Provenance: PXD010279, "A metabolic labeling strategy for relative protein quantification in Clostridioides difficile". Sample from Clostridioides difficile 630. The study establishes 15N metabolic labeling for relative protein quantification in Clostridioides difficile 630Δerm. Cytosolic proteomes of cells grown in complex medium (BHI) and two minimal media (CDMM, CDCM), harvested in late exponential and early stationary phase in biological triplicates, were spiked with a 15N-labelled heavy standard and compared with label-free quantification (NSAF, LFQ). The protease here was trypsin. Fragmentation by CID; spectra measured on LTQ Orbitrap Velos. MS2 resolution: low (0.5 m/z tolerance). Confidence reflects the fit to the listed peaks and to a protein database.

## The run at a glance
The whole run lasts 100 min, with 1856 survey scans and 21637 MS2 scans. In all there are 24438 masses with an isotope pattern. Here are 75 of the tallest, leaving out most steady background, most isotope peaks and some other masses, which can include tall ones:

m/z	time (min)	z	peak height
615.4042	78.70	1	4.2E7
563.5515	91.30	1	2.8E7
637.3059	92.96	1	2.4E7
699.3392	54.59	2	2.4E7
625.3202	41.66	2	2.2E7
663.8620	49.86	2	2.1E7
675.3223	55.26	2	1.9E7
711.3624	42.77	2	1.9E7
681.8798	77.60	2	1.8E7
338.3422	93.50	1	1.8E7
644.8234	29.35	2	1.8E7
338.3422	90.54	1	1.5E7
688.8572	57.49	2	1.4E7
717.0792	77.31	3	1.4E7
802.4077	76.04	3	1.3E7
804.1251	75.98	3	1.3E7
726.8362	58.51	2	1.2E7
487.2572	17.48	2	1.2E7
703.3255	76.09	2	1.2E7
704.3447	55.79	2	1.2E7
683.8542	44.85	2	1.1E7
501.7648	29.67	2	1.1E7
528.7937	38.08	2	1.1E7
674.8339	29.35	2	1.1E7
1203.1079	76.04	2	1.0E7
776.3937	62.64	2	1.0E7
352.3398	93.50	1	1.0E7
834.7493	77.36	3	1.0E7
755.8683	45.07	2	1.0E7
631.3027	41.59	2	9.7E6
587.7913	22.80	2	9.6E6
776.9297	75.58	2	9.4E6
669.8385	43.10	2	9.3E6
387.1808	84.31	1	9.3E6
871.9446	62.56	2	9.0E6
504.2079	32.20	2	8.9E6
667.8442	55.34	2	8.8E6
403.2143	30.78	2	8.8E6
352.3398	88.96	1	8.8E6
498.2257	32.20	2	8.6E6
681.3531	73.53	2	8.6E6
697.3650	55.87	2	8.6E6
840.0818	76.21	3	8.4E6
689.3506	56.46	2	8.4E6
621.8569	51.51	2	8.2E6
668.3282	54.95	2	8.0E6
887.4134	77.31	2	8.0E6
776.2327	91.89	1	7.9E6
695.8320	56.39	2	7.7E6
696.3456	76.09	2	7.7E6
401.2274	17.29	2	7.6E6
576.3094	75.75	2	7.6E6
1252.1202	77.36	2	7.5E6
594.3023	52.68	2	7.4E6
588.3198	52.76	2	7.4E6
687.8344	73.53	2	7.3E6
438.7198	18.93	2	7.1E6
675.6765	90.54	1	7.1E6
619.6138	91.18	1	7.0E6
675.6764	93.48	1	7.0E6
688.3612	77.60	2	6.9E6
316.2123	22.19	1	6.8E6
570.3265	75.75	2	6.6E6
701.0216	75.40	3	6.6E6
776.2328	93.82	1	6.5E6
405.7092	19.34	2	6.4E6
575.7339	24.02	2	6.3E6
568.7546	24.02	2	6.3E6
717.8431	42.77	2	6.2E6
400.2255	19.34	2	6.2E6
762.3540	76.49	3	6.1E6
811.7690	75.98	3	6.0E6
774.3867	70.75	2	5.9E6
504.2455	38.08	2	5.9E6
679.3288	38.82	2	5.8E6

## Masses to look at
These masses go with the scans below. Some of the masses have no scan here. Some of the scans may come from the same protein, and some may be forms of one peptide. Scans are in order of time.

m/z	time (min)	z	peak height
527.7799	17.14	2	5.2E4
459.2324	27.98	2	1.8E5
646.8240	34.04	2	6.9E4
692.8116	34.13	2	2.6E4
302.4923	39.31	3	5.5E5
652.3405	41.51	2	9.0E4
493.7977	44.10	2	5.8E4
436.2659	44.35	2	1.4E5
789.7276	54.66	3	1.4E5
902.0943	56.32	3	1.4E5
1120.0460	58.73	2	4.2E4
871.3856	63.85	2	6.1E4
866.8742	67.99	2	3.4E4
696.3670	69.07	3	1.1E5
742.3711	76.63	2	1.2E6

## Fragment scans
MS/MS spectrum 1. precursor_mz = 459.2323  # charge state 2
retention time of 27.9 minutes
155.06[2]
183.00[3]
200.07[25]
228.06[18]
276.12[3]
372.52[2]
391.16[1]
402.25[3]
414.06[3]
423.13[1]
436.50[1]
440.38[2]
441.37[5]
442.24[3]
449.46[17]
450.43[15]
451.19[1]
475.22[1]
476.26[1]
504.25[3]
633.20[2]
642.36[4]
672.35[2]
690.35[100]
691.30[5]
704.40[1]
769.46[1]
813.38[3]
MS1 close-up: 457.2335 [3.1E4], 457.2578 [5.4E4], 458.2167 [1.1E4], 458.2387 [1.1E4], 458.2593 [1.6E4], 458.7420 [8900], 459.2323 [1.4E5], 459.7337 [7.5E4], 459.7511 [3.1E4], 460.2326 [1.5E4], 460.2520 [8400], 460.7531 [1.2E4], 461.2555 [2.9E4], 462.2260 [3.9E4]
Candidates:
1. NIGEIDEK | 99%
From: S1 RNA-binding domain-containing protein (CD630_01450, Q18CN4)
Assigned peaks: 200.07 a2, 228.06 b2, 276.12 y2, 391.16 y3, 402.25 y7^2, 414.06 b4, 504.25 y4, 633.20 y5, 642.36 b6, 690.35 y6, 691.30 y6 M+1

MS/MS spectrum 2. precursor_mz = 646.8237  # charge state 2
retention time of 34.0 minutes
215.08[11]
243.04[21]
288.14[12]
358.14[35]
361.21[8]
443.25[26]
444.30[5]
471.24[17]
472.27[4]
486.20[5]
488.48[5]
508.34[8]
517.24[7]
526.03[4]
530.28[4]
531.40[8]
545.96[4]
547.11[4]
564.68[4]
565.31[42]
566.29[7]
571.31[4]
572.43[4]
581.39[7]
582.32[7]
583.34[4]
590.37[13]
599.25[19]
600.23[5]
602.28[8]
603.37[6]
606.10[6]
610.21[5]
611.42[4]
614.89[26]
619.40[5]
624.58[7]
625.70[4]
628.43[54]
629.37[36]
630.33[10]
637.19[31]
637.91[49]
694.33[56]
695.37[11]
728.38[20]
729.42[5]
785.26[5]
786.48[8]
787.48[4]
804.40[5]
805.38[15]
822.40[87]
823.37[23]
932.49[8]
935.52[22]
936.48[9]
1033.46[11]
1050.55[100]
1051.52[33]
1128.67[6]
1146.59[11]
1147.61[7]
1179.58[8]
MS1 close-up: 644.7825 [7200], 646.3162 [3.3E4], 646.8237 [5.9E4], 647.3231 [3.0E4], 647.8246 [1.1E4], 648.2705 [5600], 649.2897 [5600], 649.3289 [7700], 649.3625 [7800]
Candidates:
1. IEDIQEGM[+15.9949]TLK | 99%
From: S1 RNA-binding domain-containing protein (CD630_01450, Q18CN4)
Assigned peaks: 215.08 a2, 243.04 b2, 358.14 b3, 361.21 y3, 443.25 a4, 471.24 b4, 472.27 b4 M+1, 508.34 y4, 565.31 y5, 566.29 y5 M+1, 571.31 a5, 590.37 y10^2, 599.25 b5, 600.23 b5 M+1, 637.91 precursor-18^2, 694.33 y6, 695.37 y6 M+1, 728.38 b6, 729.42 b6 M+1, 785.26 b7, 804.40 y7-18, 805.38 y7-17, 822.40 y7, 823.37 y7 M+1, 932.49 b8, 935.52 y8, 936.48 y8 M+1, 1033.46 b9, 1050.55 y9, 1051.52 y9 M+1, 1128.67 b10-18, 1146.59 b10, 1147.61 b10 M+1, 1179.58 y10

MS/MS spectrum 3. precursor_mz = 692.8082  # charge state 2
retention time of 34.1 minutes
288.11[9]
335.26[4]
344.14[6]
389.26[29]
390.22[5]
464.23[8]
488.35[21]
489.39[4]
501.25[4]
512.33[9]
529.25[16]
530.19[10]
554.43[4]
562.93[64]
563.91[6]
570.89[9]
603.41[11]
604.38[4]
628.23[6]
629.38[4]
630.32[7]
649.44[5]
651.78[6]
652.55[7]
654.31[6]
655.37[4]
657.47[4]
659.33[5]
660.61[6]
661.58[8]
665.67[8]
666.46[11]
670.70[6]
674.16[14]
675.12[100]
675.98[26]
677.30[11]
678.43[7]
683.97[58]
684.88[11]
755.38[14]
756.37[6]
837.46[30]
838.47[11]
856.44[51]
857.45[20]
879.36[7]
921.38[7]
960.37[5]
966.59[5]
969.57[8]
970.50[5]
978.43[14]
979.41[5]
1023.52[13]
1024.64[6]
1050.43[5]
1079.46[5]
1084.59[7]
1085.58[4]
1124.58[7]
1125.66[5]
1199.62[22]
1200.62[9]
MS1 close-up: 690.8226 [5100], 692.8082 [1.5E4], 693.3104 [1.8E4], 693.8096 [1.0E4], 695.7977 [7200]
Candidates:
1. EMTGEM[+15.9949]SDVTLR | 99%
From: S1 RNA-binding domain-containing protein (CD630_01450, Q18CN4)
Assigned peaks: 288.11 y2, 344.14 b3-18, 389.26 y3, 390.22 y3 M+1, 488.35 y4, 489.39 y4 M+1, 512.33 y9^2, 562.93 y10^2, 603.41 y5, 604.38 y5 M+1, 677.30 b6-18, 683.97 precursor-18^2, 837.46 y7, 838.47 y7 M+1, 879.36 b8-18, 966.59 y8, 978.43 b9-18, 979.41 b9-18 M+1, 1023.52 y9, 1024.64 y9 M+1, 1079.46 b10-18, 1124.58 y10, 1125.66 y10 M+1

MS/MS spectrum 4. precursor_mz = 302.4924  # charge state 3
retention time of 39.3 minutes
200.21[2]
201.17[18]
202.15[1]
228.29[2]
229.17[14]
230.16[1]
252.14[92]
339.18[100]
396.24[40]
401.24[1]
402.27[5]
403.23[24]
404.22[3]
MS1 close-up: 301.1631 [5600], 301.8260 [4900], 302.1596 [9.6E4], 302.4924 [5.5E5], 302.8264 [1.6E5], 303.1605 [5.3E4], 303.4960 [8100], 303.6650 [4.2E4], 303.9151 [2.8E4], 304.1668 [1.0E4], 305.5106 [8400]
Candidates:
1. RAC[+71.0371]EISR | 50%
From: Trans-4-hydroxy-L-proline dehydratase (pflD, A0A031WDE4), if the peptide is right
Assigned peaks: 228.29 b2, 402.27 b3

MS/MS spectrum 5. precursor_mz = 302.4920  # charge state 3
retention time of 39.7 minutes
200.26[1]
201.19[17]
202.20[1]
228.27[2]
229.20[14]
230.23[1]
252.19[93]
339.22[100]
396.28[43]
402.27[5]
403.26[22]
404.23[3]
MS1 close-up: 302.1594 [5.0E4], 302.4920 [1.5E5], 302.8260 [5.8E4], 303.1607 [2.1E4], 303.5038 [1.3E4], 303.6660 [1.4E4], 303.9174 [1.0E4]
Candidates:
1. RAC[+71.0371]EISR | 70%
From: Trans-4-hydroxy-L-proline dehydratase (pflD, A0A031WDE4), if the peptide is right
Assigned peaks: 402.27 b3

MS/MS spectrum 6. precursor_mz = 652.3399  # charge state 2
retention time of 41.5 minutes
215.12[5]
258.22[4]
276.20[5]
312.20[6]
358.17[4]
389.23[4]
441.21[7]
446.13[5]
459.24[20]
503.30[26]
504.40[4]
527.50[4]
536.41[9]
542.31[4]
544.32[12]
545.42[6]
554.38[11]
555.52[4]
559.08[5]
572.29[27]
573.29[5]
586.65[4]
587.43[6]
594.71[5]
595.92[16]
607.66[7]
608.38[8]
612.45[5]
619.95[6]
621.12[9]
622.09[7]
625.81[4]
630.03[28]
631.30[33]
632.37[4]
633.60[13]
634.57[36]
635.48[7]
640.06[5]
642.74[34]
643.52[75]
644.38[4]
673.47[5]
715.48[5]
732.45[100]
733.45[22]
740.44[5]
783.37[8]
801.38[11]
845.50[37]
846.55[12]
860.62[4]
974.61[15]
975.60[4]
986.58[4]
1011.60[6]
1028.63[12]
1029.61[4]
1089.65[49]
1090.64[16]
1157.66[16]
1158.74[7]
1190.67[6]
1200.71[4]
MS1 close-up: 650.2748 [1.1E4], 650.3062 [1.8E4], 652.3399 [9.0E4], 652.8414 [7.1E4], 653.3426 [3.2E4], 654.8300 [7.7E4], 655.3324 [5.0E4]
Candidates:
1. LTDEITQNIEK | 99%
From: S1 RNA-binding domain-containing protein (CD630_01450, Q18CN4)
Assigned peaks: 215.12 b2, 258.22 y2-18, 276.20 y2, 312.20 b3-18, 389.23 y3, 441.21 b4-18, 459.24 b4, 503.30 y4, 504.40 y4 M+1, 536.41 y9-18^2, 544.32 a5, 554.38 b5-18, 555.52 b5-18 M+1, 572.29 b5, 573.29 b5 M+1, 595.92 y10^2, 631.30 y5, 632.37 y5 M+1, 643.52 precursor-18^2, 673.47 b6, 715.48 y6-17, 732.45 y6, 733.45 y6 M+1, 783.37 b7-18, 801.38 b7, 845.50 y7, 846.55 y7 M+1, 974.61 y8, 975.60 y8 M+1, 1011.60 b9-17, 1028.63 b9, 1029.61 b9 M+1, 1089.65 y9, 1090.64 y9 M+1, 1157.66 b10, 1158.74 b10 M+1, 1190.67 y10

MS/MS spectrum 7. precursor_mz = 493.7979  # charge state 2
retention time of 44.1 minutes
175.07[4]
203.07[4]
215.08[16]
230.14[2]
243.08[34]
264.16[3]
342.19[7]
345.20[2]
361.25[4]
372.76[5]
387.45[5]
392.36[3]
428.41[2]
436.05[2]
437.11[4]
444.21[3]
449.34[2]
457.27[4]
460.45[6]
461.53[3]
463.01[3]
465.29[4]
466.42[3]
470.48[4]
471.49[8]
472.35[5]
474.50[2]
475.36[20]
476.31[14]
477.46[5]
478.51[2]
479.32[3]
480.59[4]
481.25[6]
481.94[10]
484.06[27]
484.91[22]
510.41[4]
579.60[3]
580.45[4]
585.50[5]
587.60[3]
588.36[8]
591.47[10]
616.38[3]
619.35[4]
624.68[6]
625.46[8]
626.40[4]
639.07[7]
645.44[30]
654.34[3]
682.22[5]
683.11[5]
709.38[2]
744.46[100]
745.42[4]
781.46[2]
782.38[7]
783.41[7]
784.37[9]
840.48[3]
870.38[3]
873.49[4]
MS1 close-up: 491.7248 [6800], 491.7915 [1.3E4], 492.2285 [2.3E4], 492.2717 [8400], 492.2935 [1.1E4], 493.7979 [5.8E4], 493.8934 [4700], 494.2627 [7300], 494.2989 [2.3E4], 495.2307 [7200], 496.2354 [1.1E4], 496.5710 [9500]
Candidates:
1. LEVGQVTLK | 99%
From: S1 RNA-binding domain-containing protein (CD630_01450, Q18CN4)
Assigned peaks: 215.08 a2, 243.08 b2, 342.19 b3, 361.25 y3, 588.36 y5, 645.44 y6, 709.38 b7-18, 744.46 y7, 745.42 y7 M+1, 840.48 b8, 873.49 y8

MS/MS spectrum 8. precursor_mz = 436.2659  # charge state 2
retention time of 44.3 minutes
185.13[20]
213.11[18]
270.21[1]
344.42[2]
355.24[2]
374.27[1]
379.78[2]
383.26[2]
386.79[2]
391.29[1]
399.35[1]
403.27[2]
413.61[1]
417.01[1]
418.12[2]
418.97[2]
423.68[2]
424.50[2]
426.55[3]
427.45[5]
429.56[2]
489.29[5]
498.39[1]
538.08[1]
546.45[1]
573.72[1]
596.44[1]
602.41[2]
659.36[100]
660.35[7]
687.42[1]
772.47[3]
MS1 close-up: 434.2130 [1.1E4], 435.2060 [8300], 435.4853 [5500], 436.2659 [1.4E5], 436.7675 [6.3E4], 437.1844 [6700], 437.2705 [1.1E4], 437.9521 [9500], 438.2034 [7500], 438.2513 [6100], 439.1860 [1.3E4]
Candidates:
1. VIGIDLNK | 99%
From: S1 RNA-binding domain-containing protein (CD630_01450, Q18CN4)
Assigned peaks: 185.13 a2, 213.11 b2, 374.27 y3, 427.45 precursor-18^2, 489.29 y4, 659.36 y6, 660.35 y6 M+1, 772.47 y7

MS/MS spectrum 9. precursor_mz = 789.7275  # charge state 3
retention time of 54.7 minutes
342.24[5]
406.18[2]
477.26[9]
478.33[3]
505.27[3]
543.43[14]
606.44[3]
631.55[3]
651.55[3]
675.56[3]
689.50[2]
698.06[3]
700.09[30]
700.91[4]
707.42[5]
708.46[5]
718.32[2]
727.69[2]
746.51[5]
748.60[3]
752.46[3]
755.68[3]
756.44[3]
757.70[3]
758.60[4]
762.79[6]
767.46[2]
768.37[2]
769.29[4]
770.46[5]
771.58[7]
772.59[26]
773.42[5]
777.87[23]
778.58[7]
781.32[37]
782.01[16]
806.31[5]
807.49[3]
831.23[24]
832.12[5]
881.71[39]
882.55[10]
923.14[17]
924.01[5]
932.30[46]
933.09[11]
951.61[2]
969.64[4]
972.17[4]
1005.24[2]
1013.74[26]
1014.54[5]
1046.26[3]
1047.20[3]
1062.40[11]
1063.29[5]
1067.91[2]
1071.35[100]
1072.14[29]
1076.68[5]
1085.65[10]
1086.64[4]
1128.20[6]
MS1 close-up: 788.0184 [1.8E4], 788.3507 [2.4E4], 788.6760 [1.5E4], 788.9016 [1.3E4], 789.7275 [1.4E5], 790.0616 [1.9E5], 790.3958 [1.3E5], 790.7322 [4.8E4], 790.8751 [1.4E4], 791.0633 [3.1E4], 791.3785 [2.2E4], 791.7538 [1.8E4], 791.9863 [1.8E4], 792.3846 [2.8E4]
Candidates:
1. LLDYTTVYPTDPQNDVEGAKK | 99%
From: S1 RNA-binding domain-containing protein (CD630_01450, Q18CN4)
Assigned peaks: 342.24 b3, 477.26 a4, 505.27 b4, 543.43 y10^2, 606.44 b5, 651.55 y12^2, 700.09 y13^2, 707.42 b6, 772.59 y14-18^2, 781.32 y14^2, 806.31 b7, 807.49 b7 M+1, 831.23 y15^2, 881.71 y16^2, 923.14 y17-18^2, 932.30 y17^2, 969.64 b8, 1013.74 y18^2, 1062.40 y19-18^2 or y19-17^2, 1071.35 y19^2, 1085.65 y10, 1086.64 y10 M+1

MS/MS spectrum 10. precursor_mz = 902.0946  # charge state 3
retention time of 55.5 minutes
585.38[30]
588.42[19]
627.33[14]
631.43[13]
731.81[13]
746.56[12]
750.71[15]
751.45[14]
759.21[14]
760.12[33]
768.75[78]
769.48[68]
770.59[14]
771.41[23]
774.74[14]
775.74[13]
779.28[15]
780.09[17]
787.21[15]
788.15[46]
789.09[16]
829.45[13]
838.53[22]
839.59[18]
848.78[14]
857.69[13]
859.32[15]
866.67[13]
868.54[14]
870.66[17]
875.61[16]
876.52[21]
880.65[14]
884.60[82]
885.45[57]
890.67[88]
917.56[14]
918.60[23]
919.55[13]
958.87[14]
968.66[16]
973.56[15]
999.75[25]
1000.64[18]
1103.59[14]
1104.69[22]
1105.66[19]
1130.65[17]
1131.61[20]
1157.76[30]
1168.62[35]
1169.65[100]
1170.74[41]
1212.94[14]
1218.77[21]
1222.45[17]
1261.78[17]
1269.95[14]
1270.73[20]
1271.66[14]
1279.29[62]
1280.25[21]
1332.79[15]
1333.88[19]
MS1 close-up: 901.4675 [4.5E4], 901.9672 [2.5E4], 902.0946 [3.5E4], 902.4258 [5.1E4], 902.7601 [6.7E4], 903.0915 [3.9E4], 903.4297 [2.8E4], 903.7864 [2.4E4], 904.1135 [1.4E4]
Candidates: unassigned

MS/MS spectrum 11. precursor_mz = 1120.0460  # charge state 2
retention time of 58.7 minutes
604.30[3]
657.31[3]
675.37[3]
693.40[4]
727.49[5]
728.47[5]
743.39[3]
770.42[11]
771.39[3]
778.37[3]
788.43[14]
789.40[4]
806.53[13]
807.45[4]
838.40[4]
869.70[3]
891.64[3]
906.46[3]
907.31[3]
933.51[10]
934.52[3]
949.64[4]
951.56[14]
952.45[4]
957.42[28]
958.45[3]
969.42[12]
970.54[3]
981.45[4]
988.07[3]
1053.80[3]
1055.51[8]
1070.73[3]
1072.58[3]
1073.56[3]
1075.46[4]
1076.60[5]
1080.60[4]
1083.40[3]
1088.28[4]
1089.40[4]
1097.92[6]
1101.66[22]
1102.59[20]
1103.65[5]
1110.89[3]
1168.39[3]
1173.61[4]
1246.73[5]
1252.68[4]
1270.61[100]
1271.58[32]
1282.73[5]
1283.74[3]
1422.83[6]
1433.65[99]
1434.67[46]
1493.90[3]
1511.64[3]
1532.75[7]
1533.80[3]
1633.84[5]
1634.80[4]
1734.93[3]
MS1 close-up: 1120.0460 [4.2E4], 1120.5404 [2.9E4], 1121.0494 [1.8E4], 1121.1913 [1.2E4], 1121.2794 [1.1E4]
Compared with scan 9, the neutral mass is about 128.08 Da lighter. The peaks in common include scan 9's b7 and b8. Moved by the same mass, divided by the ion's charge: that scan's y10 to 957.42 (y9 here), y18^2 to 949.64 (y17^2 here).
Candidates:
1. LLDYTTVYPTDPQNDVEGAK | 90%
From: S1 RNA-binding domain-containing protein (CD630_01450, Q18CN4)
Assigned peaks: 778.37 a7, 788.43 b7-18, 789.40 b7-18 M+1, 806.53 b7, 807.45 b7 M+1, 949.64 y17^2, 951.56 b8-18, 952.45 b8-18 M+1, 957.42 y9, 958.45 y9 M+1, 969.42 b8, 970.54 b8 M+1, 1055.51 y10-17, 1072.58 y10, 1173.61 y11, 1252.68 y12-18, 1270.61 y12, 1271.58 y12 M+1, 1282.73 b11, 1283.74 b11 M+1, 1433.65 y13, 1434.67 y13 M+1, 1532.75 y14, 1533.80 y14 M+1, 1633.84 y15, 1634.80 y15 M+1, 1734.93 y16

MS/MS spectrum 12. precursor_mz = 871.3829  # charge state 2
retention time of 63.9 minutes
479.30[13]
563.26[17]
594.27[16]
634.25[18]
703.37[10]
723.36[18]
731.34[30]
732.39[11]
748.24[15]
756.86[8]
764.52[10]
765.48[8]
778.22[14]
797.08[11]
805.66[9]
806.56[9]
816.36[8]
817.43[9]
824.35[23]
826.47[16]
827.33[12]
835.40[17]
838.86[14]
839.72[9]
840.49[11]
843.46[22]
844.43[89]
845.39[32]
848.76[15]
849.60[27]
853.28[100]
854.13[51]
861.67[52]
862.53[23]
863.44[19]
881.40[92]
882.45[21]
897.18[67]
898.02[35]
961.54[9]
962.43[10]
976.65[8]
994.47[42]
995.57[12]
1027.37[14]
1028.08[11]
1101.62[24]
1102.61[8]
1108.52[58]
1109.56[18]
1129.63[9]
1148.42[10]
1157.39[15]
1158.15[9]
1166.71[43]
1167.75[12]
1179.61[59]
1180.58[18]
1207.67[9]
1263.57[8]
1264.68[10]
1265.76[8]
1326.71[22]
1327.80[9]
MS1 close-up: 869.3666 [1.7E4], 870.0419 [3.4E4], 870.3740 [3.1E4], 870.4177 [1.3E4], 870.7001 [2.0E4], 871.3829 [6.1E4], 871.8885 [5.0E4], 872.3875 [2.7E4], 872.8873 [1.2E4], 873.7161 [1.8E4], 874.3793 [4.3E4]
Candidates:
1. GGDWFANLGTEDSSGTK | 99%
From: Iron-only hydrogenase,electron-transferring subunit HymB-like (CD630_34060, Q180Q4)
Assigned peaks: 479.30 y5, 563.26 b5, 594.27 y6, 634.25 b6, 723.36 y7, 731.34 b7-17, 732.39 b7-17 M+1, 748.24 b7, 756.86 y14^2, 824.35 y8, 881.40 y9, 882.45 y9 M+1, 994.47 y10, 995.57 y10 M+1, 1108.52 y11, 1109.56 y11 M+1, 1148.42 b11, 1179.61 y12, 1180.58 y12 M+1, 1263.57 b12, 1326.71 y13, 1327.80 y13 M+1

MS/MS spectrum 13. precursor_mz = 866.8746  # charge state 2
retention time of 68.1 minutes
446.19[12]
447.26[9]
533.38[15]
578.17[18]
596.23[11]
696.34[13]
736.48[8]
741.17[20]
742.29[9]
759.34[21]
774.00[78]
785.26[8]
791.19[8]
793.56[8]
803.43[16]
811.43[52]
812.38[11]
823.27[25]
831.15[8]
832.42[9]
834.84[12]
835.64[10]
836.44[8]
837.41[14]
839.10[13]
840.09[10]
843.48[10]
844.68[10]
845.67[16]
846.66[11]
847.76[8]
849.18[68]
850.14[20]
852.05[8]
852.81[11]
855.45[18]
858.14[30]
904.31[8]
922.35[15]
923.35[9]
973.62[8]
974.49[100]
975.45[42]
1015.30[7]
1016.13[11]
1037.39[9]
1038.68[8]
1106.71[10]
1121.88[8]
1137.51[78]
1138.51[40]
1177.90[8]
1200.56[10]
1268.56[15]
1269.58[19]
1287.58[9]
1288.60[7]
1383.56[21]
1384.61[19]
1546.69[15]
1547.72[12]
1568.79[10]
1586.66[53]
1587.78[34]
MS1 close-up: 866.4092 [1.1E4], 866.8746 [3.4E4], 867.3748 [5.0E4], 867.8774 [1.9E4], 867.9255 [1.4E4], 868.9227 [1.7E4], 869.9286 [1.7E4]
Candidates:
1. SVYDMYYDYSEAVK | 99%
From: S1 RNA-binding domain-containing protein (CD630_01450, Q18CN4)
Assigned peaks: 446.19 y4, 533.38 y5, 578.17 b5-18, 596.23 b5, 696.34 y6, 759.34 b6, 774.00 y12^2, 793.56 y7-18, 811.43 y7, 812.38 y7 M+1, 858.14 precursor-18^2, 904.31 b7-18, 922.35 b7, 923.35 b7 M+1, 974.49 y8, 975.45 y8 M+1, 1037.39 b8, 1137.51 y9, 1138.51 y9 M+1, 1200.56 b9, 1268.56 y10, 1269.58 b10-18, 1287.58 b10, 1288.60 b10 M+1, 1383.56 y11, 1384.61 y11 M+1, 1546.69 y12, 1547.72 y12 M+1, 1586.66 b13, 1587.78 b13 M+1

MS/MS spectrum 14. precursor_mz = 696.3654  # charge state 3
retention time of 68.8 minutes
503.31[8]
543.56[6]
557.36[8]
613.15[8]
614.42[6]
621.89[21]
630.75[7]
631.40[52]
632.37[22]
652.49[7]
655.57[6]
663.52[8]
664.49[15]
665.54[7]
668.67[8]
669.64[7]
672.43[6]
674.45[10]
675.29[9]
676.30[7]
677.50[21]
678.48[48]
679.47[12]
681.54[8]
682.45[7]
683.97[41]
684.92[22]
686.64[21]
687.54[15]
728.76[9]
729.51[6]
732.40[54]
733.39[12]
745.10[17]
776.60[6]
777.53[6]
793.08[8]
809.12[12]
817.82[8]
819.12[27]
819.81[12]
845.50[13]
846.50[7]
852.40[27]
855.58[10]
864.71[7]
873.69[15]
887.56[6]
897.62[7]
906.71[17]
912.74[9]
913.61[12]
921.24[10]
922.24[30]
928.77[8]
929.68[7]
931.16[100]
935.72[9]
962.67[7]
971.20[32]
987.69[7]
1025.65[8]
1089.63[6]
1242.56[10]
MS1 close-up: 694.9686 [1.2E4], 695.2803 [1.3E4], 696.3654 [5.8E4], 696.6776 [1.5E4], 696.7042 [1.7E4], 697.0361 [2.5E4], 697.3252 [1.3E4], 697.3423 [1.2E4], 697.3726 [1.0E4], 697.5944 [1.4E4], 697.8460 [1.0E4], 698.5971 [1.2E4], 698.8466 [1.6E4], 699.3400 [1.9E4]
Compared with scan 6, the neutral mass is about 783.41 Da heavier. Recurring here: scan 6's y4, y5, y6, y7 and y9. Moved by the same mass, divided by the ion's charge: that scan's b4 to 1242.56 (b11 here), y10^2 to 987.69 (y17^2 here).
Candidates:
1. LIDEQGKLTDEITQNIEK | 99%
From: S1 RNA-binding domain-containing protein (CD630_01450, Q18CN4)
Assigned peaks: 503.31 y4, 557.36 b10^2, 614.42 y5-17, 621.89 b11^2, 631.40 y5, 632.37 y5 M+1, 652.49 y11^2, 678.48 b12^2, 728.76 b13^2, 732.40 y6, 733.39 y6 M+1, 745.10 y13^2, 793.08 b14^2, 809.12 y14^2, 845.50 y7, 846.50 y7 M+1, 873.69 y15^2, 897.62 b8, 906.71 b16^2, 931.16 y16^2, 971.20 b17^2, 987.69 y17^2, 1089.63 y9, 1242.56 b11

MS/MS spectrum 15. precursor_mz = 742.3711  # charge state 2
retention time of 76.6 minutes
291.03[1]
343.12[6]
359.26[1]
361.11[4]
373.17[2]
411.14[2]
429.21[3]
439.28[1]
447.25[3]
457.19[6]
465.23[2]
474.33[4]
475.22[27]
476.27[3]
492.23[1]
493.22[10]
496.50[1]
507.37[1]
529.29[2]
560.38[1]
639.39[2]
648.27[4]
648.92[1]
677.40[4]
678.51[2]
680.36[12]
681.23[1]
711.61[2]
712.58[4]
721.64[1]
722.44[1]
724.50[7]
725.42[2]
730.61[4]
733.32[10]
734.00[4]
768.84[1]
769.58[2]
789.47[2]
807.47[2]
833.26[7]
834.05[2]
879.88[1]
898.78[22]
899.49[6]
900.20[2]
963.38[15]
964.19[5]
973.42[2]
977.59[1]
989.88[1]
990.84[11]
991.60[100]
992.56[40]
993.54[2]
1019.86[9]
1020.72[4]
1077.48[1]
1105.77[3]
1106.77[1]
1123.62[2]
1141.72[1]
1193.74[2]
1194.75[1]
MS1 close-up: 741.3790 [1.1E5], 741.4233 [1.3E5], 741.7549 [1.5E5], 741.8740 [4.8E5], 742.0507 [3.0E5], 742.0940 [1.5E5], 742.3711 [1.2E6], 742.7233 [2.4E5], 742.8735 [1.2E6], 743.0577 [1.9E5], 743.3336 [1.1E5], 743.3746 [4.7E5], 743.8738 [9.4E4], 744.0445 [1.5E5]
Candidates: no confident match

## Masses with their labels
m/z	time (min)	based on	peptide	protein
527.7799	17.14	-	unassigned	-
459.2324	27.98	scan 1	NIGEIDEK	S1 RNA-binding domain-containing protein (Q18CN4)
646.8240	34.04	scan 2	IEDIQEGM[+15.9949]TLK	S1 RNA-binding domain-containing protein (Q18CN4)
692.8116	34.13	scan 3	EMTGEM[+15.9949]SDVTLR	S1 RNA-binding domain-containing protein (Q18CN4)
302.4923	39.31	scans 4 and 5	RAC[+71.0371]EISR (uncertain)	pflD, if the peptide is right
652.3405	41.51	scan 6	LTDEITQNIEK	S1 RNA-binding domain-containing protein (Q18CN4)
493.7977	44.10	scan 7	LEVGQVTLK	S1 RNA-binding domain-containing protein (Q18CN4)
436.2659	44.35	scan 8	VIGIDLNK	S1 RNA-binding domain-containing protein (Q18CN4)
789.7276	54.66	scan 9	LLDYTTVYPTDPQNDVEGAKK	S1 RNA-binding domain-containing protein (Q18CN4)
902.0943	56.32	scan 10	unassigned	-
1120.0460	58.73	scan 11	LLDYTTVYPTDPQNDVEGAK	S1 RNA-binding domain-containing protein (Q18CN4)
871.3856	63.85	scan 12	GGDWFANLGTEDSSGTK	Iron-only hydrogenase,electron-transferring subunit HymB-like (Q180Q4)
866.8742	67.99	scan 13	SVYDMYYDYSEAVK	S1 RNA-binding domain-containing protein (Q18CN4)
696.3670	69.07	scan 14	LIDEQGKLTDEITQNIEK	S1 RNA-binding domain-containing protein (Q18CN4)
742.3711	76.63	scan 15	unassigned	-

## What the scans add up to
- Scans 1, 2, 3, 6, 7, 8, 9, 11, 13 and 14: 10 peptides of S1 RNA-binding domain-containing protein (CD630_01450, Q18CN4). These scans cover residues 40-51, 73-90, 197-210, 336-356, 580-587, 600-608, 637-647 and 697-704 of its 713 residues.